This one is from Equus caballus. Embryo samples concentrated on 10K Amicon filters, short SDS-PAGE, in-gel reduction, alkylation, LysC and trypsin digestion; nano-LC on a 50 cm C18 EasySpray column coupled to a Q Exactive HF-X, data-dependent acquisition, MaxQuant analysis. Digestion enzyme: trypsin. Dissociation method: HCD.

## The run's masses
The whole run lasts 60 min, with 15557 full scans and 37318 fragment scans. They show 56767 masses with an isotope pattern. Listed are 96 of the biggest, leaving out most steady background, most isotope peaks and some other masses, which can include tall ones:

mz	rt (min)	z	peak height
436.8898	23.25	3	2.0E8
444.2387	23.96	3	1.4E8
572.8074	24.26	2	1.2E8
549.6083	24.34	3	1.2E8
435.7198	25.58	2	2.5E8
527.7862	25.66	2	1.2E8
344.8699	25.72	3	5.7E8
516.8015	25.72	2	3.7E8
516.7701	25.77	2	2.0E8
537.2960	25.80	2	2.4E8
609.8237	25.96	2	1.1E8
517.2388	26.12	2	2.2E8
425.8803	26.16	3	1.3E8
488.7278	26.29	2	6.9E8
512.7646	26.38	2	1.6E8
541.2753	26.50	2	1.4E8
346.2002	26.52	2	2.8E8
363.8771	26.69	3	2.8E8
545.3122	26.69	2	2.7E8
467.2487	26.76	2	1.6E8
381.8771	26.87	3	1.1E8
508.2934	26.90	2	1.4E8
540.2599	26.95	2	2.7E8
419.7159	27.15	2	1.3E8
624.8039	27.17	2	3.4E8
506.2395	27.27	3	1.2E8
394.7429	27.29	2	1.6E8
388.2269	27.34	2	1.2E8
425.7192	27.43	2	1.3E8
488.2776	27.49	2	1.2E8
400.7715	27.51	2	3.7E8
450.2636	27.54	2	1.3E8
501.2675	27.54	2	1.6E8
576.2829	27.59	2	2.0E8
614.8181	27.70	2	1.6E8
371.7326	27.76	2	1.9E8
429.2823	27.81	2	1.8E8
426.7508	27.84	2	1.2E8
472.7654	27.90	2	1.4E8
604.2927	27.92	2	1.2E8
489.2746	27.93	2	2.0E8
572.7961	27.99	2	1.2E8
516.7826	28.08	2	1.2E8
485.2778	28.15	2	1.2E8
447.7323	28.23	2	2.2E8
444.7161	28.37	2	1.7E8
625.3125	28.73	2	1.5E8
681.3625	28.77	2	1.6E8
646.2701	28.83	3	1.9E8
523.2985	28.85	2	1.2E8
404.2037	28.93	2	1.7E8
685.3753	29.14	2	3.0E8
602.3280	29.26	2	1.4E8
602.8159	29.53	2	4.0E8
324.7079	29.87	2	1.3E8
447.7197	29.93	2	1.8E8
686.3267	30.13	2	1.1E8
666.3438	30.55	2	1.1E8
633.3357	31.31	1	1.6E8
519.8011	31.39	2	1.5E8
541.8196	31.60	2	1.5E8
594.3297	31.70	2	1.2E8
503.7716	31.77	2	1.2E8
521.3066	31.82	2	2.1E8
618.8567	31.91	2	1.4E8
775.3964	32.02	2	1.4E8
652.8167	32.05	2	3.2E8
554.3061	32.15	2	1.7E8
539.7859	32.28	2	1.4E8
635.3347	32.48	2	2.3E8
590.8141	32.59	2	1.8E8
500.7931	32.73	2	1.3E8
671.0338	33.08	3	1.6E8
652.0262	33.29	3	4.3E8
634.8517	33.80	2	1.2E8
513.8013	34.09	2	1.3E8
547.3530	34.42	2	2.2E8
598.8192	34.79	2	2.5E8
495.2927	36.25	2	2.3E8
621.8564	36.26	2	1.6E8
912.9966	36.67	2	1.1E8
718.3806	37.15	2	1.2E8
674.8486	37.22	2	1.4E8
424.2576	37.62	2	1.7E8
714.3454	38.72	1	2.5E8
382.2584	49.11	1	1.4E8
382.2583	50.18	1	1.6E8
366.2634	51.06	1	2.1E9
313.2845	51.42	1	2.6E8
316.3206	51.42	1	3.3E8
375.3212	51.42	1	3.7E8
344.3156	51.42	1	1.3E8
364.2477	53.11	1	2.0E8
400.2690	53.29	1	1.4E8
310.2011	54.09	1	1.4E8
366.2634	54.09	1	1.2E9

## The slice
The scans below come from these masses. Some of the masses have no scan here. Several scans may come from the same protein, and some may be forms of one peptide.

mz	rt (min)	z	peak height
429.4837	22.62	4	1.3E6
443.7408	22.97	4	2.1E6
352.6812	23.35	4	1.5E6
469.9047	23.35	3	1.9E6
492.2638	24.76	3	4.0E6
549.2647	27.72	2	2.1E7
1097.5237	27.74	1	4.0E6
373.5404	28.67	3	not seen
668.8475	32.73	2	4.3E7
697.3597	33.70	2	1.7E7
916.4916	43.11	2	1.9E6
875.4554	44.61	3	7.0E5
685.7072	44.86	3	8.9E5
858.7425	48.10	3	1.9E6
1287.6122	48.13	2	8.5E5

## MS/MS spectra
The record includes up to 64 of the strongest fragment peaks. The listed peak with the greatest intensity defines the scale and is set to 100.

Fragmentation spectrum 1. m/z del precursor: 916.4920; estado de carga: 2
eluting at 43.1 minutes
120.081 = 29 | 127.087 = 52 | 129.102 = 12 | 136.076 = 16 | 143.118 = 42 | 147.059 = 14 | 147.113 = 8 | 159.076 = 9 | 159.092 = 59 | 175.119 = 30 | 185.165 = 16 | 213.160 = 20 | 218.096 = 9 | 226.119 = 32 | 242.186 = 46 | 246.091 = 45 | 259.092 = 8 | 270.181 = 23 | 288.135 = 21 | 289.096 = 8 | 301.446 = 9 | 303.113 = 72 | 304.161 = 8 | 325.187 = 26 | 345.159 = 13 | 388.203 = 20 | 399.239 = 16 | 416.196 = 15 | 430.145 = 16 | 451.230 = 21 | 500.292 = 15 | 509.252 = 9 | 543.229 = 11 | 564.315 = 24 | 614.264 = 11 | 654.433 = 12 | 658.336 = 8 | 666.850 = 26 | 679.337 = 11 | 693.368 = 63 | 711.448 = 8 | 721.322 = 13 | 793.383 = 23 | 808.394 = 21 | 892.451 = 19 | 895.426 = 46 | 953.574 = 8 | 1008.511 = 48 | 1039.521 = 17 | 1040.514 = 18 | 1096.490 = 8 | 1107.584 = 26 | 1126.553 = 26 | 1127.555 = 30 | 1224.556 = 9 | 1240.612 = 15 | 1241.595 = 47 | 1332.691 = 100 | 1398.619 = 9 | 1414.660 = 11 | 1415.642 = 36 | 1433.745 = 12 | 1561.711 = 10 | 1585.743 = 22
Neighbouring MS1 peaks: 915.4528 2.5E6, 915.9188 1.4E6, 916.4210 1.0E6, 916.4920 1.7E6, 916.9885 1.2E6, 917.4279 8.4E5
Annotated peaks: 175.119 is y1 +R, 693.368 is y6, 808.394 is y7 +N(+0.98), 895.426 is y8 +S, 1008.511 is y9 +L, 1107.584 is y10 +V, 1332.691 is y12 +PQ, 666.850 is y12^2+, 1433.745 is y13 +T, 213.160 is b2 +VL, 399.239 is b3 +W, 500.292 is b4 +T, 658.336 is y12-17^2+, 185.165 is a2, 325.187 is internal-PQV, 120.081 is immonium F, 159.092 is immonium W
Interpretation: VLWTPQVLSN(+0.98)GVQFSR - secure
Protein: Galactose mutarotase (GALM, A0A9L0SBB2)

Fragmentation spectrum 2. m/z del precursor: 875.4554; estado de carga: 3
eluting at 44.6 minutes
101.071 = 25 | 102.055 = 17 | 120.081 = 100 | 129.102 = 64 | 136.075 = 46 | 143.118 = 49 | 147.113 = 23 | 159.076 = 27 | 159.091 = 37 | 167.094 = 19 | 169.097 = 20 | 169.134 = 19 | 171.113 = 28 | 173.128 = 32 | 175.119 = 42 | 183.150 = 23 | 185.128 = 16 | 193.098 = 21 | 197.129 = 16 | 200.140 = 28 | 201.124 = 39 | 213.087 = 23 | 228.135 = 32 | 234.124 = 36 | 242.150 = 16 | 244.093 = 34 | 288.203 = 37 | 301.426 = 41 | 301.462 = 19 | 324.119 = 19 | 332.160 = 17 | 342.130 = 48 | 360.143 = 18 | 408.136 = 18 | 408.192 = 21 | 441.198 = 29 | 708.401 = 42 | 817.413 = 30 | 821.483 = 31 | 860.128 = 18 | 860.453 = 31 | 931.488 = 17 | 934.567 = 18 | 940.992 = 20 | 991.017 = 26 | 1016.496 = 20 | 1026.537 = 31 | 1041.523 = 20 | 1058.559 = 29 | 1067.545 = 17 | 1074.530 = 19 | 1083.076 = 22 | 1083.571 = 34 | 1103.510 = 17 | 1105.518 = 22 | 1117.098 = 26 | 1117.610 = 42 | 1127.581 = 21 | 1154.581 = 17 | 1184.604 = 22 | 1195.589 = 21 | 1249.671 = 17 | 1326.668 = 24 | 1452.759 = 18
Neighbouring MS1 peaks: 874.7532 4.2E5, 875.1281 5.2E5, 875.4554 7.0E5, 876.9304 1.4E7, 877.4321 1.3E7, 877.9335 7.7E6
Annotated peaks: 175.119 is y1 +R, 288.203 is y2 +L, 817.413 is y7, 1067.545 is y9 +HL, 1154.581 is y10 +S, 1326.668 is y12 +TA, 991.017 is y18^2+, 1026.537 is y19^2+ +A, 1083.076 is y20^2+ +L, 360.143 is b3 +EET, 931.488 is y17-18^2+, 342.130 is b3-18, 441.198 is b4-18, 1452.759 is b14-17, 102.055 is a1, 101.071 is immonium Q, 1083.571 is y20^2+ isotope
Interpretation: EETVLATIQALQTASHLSQQADLR via the M+1 peak - favoured or EETVLATIQ(+0.98)ALQTASHLSQQADLR - outside chance or EETVLATIQALQ(+0.98)TASHLSQQADLR - outside chance
Deamidation and a 13C precursor both add about 1 Da.
Protein: Dolichyl-diphosphooligosaccharide--protein glycosyltransferase subunit 2 (RPN2, A0A3Q2HJG0)

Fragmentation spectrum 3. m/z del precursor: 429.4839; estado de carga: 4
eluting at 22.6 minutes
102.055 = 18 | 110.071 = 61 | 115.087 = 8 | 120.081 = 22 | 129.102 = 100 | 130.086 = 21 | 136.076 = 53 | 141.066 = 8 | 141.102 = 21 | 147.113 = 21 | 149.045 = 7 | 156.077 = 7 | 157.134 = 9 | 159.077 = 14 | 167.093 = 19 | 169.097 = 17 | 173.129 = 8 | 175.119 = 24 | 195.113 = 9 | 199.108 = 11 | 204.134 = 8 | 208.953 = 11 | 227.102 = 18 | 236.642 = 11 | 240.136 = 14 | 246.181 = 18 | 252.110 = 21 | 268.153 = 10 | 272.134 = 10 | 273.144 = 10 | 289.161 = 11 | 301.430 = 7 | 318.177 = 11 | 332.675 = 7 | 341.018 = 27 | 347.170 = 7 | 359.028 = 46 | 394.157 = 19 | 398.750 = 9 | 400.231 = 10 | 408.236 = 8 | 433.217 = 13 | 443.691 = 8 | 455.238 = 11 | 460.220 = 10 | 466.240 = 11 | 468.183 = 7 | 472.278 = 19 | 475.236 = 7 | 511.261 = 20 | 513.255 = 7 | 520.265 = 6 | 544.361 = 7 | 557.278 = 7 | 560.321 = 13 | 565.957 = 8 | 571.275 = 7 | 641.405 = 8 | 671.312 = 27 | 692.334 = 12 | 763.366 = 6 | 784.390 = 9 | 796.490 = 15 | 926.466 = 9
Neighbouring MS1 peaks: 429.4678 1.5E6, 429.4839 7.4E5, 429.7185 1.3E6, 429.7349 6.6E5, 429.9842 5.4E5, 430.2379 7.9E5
Annotated peaks: 147.113 is y1 +K, 246.181 is y2 +V, 472.278 is y4 +PE, 236.642 is y4^2+, 796.490 is y7 +PVK, 398.750 is y7^2+, 560.321 is y10^2+ +PPE, 252.110 is b2 +HN, 468.183 is b4 +SE, 347.170 is b6^2+ +KP, 460.220 is b8^2+ +PE, 129.102 is y1-18, 130.086 is y1-17, 102.055 is immonium E, 110.071 is immonium H
Interpretation: HNSEKPPEPVKPEVK - secure
Protein: Cysteine and histidine-rich domain-containing protein 1 (CHORDC1, F6XZX6)

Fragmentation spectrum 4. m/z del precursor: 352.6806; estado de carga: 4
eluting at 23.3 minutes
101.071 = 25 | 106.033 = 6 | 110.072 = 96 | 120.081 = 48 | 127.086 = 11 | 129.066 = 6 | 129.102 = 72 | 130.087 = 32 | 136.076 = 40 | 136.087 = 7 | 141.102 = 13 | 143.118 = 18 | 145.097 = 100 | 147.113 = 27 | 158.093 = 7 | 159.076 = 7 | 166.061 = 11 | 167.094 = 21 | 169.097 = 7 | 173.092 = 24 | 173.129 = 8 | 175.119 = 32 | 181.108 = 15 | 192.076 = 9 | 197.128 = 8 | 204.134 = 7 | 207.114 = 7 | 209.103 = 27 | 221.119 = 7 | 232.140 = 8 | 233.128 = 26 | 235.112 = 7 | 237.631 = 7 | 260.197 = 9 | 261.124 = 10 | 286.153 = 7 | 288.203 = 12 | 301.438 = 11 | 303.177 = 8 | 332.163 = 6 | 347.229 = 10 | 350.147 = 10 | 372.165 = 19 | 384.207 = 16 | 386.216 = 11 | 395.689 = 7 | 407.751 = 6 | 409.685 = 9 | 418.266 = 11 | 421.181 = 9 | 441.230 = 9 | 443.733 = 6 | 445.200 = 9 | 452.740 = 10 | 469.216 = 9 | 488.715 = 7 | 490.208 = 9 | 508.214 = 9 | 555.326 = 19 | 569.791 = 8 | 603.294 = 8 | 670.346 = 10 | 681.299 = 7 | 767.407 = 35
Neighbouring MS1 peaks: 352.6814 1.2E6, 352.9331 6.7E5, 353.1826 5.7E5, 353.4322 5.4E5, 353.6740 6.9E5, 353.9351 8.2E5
Annotated peaks: 147.113 is y1 +K, 260.197 is y2 +L, 347.229 is y3 +S, 418.266 is y4 +A, 555.326 is y5 +H, 670.346 is y6 +D, 767.407 is y7 +P, 384.207 is y7^2+, 452.740 is y8^2+ +H, 569.791 is y10^2+ +YA, 173.092 is b2 +TA, 129.102 is y1-18, 130.087 is y1-17, 443.733 is y8-18^2+, 145.097 is a2, 141.102 is internal-AP-28, 159.076 is internal-AS, 169.097 is internal-AP, 181.108 is internal-AH-28, 209.103 is internal-AH, 233.128 is internal-PY-28, 261.124 is internal-PY, 332.163 is internal-APY, 350.147 is internal-HPD, 372.165 is internal-YAH, 421.181 is internal-AHPD, 469.216 is internal-PYAH, 508.214 is internal-PDHAS, 681.299 is internal-PYAHPD, 110.072 is immonium H, 136.076 is immonium Y
Interpretation: TAPYAHPDHASLK - secure
Protein: Presequence protease, mitochondrial (PITRM1, A0A9L0SK33)

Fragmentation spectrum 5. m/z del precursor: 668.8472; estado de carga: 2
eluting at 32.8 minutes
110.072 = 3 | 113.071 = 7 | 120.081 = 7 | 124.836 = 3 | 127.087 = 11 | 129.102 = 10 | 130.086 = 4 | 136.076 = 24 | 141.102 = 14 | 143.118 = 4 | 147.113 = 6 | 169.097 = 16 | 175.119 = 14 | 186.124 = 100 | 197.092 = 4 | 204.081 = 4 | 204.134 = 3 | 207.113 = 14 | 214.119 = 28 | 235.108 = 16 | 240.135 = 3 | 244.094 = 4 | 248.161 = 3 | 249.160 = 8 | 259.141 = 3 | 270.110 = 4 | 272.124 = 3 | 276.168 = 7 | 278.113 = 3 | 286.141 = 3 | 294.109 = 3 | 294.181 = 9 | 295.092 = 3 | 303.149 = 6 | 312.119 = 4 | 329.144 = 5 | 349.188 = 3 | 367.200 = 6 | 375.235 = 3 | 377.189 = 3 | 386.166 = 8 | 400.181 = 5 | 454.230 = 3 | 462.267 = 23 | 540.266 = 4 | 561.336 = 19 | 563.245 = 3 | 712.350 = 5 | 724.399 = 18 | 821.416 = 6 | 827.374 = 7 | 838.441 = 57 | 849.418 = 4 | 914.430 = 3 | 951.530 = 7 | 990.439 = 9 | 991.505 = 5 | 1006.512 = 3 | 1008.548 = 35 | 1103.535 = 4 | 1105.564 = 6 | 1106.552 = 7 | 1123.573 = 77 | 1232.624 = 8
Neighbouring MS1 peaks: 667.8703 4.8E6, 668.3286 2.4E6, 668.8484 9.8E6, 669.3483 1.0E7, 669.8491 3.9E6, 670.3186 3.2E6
Annotated peaks: 175.119 is y1 +R, 276.168 is y2 +T, 375.235 is y3 +V, 462.267 is y4 +S, 561.336 is y5 +V, 724.399 is y6 +Y, 838.441 is y7 +N, 951.530 is y8 +I, 1008.548 is y9 +G, 1123.573 is y10 +D, 214.119 is b2 +NV, 329.144 is b3 +D, 386.166 is b4 +G, 259.141 is y2-17, 821.416 is y7-17, 1105.564 is y10-18, 1106.552 is y10-17, 197.092 is b2-17, 312.119 is b3-17, 186.124 is a2, 272.124 is internal-VDG, 278.113 is internal-NY, 286.141 is internal-DGI, 400.181 is internal-DGIN, 136.076 is immonium Y
Interpretation: NVDGINYVSVTR - secure
Protein: Cathepsin Z (CTSZ, A0A9L0SA27)
Probable second peptide in the scan: YALYDATYETK [z=2] - 147.113 is y1, 235.108 is b2, 248.161 is y2, 540.266 is y4, 712.350 is y6, 827.374 is y7, 990.439 is y8

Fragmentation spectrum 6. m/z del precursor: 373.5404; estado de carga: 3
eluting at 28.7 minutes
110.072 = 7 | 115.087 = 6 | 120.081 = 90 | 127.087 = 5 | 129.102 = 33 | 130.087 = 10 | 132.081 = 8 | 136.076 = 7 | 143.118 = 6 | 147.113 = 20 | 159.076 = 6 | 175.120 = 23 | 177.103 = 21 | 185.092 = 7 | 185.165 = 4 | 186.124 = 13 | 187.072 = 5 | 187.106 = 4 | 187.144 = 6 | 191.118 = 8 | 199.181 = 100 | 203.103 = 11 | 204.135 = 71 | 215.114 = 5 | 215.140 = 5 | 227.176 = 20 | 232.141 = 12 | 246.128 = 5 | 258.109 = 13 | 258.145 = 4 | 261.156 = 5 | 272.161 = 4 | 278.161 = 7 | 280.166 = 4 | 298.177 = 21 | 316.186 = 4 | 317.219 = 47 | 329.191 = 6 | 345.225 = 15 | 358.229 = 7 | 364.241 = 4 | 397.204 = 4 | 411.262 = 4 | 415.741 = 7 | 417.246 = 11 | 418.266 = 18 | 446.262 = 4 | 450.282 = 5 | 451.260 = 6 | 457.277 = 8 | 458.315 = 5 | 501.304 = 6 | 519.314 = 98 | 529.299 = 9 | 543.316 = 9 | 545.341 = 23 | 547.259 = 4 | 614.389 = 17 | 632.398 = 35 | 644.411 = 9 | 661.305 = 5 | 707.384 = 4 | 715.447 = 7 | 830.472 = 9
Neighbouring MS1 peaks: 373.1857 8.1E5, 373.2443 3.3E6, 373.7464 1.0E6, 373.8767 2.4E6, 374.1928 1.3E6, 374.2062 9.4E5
Annotated peaks: -
Interpretation: no reliable match

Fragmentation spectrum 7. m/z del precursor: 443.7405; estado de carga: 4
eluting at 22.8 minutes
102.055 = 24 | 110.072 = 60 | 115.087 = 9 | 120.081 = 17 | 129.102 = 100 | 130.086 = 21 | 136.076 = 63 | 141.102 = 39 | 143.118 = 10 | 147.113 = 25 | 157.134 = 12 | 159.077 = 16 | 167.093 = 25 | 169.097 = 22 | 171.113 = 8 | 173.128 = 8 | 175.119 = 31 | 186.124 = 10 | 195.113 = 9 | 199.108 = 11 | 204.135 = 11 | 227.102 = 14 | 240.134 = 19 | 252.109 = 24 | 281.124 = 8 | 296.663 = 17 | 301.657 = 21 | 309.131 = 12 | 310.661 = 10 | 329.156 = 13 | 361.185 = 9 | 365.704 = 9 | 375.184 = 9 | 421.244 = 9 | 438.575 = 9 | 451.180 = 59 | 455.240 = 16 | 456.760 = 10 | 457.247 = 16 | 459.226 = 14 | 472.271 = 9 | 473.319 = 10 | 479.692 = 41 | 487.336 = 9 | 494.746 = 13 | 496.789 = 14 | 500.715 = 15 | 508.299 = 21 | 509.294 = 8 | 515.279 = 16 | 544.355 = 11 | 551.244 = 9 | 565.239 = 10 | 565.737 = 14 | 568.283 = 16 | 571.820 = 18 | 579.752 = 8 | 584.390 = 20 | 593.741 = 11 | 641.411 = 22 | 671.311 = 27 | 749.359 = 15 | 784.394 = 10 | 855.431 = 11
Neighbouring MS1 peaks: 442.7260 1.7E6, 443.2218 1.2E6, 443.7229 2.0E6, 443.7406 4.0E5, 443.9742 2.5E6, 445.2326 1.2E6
Annotated peaks: -
Interpretation: no peptide assigned

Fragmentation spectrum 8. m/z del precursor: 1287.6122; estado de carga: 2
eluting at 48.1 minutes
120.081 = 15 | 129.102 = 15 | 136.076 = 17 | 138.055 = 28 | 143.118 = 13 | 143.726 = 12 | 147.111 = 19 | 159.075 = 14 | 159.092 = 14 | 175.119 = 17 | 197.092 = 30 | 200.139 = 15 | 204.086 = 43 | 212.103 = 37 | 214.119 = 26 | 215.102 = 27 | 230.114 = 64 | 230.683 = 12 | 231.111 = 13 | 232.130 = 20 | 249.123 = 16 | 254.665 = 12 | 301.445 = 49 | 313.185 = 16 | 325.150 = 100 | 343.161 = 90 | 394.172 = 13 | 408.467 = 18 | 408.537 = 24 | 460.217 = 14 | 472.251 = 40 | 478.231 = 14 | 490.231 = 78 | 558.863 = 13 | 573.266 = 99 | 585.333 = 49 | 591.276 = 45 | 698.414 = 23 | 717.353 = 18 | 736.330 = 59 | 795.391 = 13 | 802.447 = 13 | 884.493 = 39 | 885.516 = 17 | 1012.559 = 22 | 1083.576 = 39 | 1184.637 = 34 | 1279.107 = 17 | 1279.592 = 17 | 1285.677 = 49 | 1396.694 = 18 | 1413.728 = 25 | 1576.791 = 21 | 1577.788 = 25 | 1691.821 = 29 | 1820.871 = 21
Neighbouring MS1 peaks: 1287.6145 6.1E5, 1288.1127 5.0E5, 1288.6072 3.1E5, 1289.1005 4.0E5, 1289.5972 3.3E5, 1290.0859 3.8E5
Annotated peaks: 147.111 is y1 +K, 472.251 is y4 +SHT, 585.333 is y5 +L, 698.414 is y6 +L, 884.493 is y7 +W, 1012.559 is y8 +Q, 1083.576 is y9 +A, 1184.637 is y10 +T, 1285.677 is y11 +T, 1413.728 is y12 +Q, 1576.791 is y13 +Y, 1691.821 is y14 +D, 1820.871 is y15 +E, 215.102 is b2 +(+42.01)-AT, 343.161 is b3 +Q, 490.231 is b4 +F, 591.276 is b5 +T, 129.102 is y1-18, 1396.694 is y12-17, 197.092 is b2-18, 325.150 is b3-18, 573.266 is b5-18, 736.330 is b6-18, 1279.107 is prec-17^2+, 212.103 is internal-TQ-18, 230.114 is internal-TQ, 231.111 is internal-FT-18, 249.123 is internal-FT, 120.081 is immonium F, 136.076 is immonium Y, 159.092 is immonium W, 1577.788 is y13 isotope
Interpretation: (+42.01)-ATQFTYEDYQTTAQWLLSHTK - secure
Protein: a variant or close relative of Purine nucleoside phosphorylase (LOC100072592, A0A9L0SGN6)

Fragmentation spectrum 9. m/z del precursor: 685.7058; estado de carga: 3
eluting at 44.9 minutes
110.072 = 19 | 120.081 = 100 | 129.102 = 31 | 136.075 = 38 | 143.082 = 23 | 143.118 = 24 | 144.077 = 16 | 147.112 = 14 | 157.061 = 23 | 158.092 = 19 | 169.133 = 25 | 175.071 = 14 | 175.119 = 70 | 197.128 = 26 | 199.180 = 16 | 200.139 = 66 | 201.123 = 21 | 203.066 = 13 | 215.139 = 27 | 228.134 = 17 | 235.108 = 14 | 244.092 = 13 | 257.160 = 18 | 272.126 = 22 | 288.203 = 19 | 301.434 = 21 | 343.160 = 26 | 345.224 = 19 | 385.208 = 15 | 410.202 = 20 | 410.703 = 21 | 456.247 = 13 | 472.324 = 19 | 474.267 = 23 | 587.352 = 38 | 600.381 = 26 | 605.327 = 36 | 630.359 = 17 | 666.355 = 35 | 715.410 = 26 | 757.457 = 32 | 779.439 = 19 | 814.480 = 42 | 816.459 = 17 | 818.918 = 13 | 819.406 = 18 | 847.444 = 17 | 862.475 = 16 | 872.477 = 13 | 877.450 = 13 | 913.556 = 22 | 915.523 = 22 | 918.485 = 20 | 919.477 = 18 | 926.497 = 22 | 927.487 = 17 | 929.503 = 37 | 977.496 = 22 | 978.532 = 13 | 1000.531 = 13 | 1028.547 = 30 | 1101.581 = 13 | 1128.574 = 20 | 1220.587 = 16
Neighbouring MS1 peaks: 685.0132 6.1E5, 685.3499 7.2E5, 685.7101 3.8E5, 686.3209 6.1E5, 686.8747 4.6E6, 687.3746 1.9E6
Annotated peaks: 175.119 is y1 +R, 288.203 is y2 +L, 474.267 is y3 +E(+57.02), 587.352 is y4 +I, 757.457 is y6 +GL, 872.477 is y7 +D, 929.503 is y8 +G, 1101.581 is y10 +TA, 143.082 is b2 +AA, 272.126 is b3 +E, 385.208 is b4 +L, 158.092 is y1-17, 456.247 is y8-18^2+, 244.092 is internal-AGD, 343.160 is internal-GDGL
Interpretation: AAELIANSLATAGDGLIE(+57.02)LR - favoured
Protein: Prohibitin (PHB1, A0A3Q2H5B0), if the peptide is right

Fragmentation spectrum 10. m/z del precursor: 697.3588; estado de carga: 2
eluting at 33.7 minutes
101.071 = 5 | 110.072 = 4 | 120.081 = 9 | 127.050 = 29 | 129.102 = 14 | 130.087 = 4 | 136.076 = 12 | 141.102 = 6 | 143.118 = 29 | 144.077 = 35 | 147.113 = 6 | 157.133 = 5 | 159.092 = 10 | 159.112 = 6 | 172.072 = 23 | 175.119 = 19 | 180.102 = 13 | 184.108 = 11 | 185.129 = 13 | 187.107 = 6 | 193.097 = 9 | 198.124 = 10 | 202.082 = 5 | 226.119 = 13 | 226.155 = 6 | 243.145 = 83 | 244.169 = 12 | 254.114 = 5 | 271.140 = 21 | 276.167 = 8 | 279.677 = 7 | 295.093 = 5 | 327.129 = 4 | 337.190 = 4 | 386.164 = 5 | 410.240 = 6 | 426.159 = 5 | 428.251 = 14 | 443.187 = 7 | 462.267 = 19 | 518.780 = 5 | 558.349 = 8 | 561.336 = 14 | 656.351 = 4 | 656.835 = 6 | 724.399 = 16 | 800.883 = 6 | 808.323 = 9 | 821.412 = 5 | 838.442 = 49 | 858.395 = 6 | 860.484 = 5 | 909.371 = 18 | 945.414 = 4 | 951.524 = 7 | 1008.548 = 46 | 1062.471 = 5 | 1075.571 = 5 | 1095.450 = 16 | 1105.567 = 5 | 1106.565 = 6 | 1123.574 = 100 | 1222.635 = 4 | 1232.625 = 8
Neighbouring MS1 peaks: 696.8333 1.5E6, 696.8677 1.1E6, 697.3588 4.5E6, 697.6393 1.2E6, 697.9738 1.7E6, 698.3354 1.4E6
Against scan 5, the neutral mass is about 57.02 Da heavier. Recurring here: that scan's y2, y4, y5, y6, y7, y8, y9 and y10. Moved by the same mass: that scan's b2 to 271.140, b3 to 386.164, b4 to 443.187.
Annotated peaks: 175.119 is y1 +R, 276.167 is y2 +T, 462.267 is y4 +SV, 561.336 is y5 +V, 724.399 is y6 +Y, 838.442 is y7 +N, 951.524 is y8 +I, 1008.548 is y9 +G, 1123.574 is y10 +D, 1222.635 is y11 +V, 172.072 is b1 +(+57.02)-N, 271.140 is b2 +V, 386.164 is b3 +D, 443.187 is b4 +G, 821.412 is y7-17, 1105.567 is y10-18, 254.114 is b2-17, 426.159 is b4-17, 144.077 is a1, 243.145 is a2, 159.112 is internal-VS-28, 187.107 is internal-VS, 136.076 is immonium Y, 1106.565 is y10-18 isotope
Interpretation: (+57.02)-NVDGINYVSVTR - favoured
Protein: Cathepsin Z (CTSZ, A0A9L0SA27), if the peptide is right

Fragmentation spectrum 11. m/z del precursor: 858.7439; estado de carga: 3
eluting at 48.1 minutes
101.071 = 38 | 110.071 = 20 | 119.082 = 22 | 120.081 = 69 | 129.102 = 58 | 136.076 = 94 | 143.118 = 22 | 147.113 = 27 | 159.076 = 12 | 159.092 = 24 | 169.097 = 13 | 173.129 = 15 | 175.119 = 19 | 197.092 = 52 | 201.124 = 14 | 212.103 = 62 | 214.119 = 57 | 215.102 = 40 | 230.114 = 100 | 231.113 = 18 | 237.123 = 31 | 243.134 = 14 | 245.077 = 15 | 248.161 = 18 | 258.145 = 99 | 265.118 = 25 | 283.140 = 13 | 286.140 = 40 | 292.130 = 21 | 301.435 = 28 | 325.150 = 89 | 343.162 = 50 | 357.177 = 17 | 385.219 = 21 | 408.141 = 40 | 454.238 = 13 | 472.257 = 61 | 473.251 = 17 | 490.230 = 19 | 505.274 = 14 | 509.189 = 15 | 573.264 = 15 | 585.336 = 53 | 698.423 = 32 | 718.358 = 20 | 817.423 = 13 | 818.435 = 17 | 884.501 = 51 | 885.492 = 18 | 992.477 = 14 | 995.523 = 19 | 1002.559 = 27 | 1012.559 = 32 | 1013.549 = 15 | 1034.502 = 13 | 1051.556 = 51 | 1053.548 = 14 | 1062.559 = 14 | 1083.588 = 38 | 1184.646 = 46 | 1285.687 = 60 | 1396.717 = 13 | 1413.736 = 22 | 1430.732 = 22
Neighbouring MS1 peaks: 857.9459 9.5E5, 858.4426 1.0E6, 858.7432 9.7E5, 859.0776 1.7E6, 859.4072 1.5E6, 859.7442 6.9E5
Same neutral mass as scan 8, in a different charge state and at about the same time. The peaks in common include that scan's y5, y6, y7, y8, y9, y10, y11 and y12.
Annotated peaks: 147.113 is y1 +K, 248.161 is y2 +T, 385.219 is y3 +H, 472.257 is y4 +S, 585.336 is y5 +L, 698.423 is y6 +L, 884.501 is y7 +W, 1012.559 is y8 +Q, 1083.588 is y9 +A, 1184.646 is y10 +T, 1285.687 is y11 +T, 1413.736 is y12 +Q, 992.477 is y16^2+, 215.102 is b2 +(+42.01)-AT, 343.162 is b3 +Q, 490.230 is b4 +F, 129.102 is y1-18, 454.238 is y4-18, 995.523 is y8-17, 1396.717 is y12-17, 197.092 is b2-18, 325.150 is b3-18, 573.264 is b5-18, 173.129 is internal-LS-28, 201.124 is internal-LS, 212.103 is internal-TQ-18, 230.114 is internal-TQ, 237.123 is internal-TY-28, 245.077 is internal-ED, 265.118 is internal-TY, 292.130 is internal-YQ, 408.141 is internal-YED, 509.189 is internal-TYED, 101.071 is immonium Q, 110.071 is immonium H, 120.081 is immonium F, 136.076 is immonium Y, 159.092 is immonium W
Interpretation: (+42.01)-ATQFTYEDYQTTAQWLLSHTK - secure
Protein: a variant or close relative of Purine nucleoside phosphorylase (LOC100072592, A0A9L0SGN6)

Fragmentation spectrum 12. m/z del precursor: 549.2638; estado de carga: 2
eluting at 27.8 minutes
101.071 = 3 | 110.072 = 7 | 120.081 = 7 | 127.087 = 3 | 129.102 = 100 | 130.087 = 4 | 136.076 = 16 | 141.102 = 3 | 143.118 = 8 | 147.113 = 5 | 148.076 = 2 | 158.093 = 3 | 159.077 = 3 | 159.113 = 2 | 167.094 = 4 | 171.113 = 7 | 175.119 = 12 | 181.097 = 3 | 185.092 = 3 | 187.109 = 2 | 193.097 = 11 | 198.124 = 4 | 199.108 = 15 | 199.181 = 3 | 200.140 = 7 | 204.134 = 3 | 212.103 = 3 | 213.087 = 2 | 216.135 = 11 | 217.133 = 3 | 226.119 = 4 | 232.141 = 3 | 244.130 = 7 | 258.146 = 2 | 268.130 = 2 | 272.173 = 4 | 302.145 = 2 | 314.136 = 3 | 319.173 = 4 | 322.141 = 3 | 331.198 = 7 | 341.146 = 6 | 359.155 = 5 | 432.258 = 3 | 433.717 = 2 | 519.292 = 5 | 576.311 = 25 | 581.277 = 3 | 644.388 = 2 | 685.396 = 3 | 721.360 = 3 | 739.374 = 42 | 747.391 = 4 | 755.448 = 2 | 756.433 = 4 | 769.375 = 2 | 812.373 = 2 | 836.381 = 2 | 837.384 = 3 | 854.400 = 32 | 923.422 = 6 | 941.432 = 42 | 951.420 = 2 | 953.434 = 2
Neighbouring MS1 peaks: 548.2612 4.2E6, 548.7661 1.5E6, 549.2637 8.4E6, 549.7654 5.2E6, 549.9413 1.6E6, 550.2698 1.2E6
Annotated peaks: 175.119 is y1 +R, 232.141 is y2 +G, 319.173 is y3 +S, 432.258 is y4 +L, 519.292 is y5 +S, 576.311 is y6 +G, 739.374 is y7 +Y, 854.400 is y8 +D, 941.432 is y9 +S, 244.130 is b2 +(+57.02)-VS, 359.155 is b3 +D, 158.093 is y1-17, 302.145 is y3-17, 721.360 is y7-18, 226.119 is b2-18, 341.146 is b3-18, 129.102 is a1, 216.135 is a2, 258.146 is internal-GSL, 136.076 is immonium Y
Interpretation: (+57.02)-VSDYGSLSGR - probable
Protein: Cathepsin Z (CTSZ, A0A9L0SA27)

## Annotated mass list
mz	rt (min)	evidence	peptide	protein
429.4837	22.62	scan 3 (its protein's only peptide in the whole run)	HNSEKPPEPVKPEVK	CHORDC1 (rests on one peptide)
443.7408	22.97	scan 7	unlabelled	-
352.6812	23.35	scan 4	TAPYAHPDHASLK	PITRM1
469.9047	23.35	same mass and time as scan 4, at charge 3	TAPYAHPDHASLK	PITRM1
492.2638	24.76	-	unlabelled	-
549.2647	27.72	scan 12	(+57.02)-VSDYGSLSGR	CTSZ
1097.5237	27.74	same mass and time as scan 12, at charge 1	(+57.02)-VSDYGSLSGR	CTSZ
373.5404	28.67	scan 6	unlabelled	-
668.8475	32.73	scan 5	NVDGINYVSVTR	CTSZ
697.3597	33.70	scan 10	(+57.02)-NVDGINYVSVTR (uncertain)	CTSZ, if the peptide is right
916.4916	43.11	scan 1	VLWTPQVLSN(+0.98)GVQFSR	GALM
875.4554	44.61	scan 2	EETVLATIQALQTASHLSQQADLR via the M+1 peak (uncertain)	RPN2
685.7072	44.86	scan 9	AAELIANSLATAGDGLIE(+57.02)LR (uncertain)	PHB1, if the peptide is right
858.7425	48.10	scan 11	(+42.01)-ATQFTYEDYQTTAQWLLSHTK	a variant or close relative of Purine nucleoside phosphorylase (A0A9L0SGN6)
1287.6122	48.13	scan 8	(+42.01)-ATQFTYEDYQTTAQWLLSHTK	a variant or close relative of Purine nucleoside phosphorylase (A0A9L0SGN6)

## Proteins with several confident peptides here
- Scans 5 and 12: 2 peptides of Cathepsin Z (CTSZ, A0A9L0SA27). These scans cover residues 69-80 and 189-198 of its 342 residues. Scan 10 may belong here too.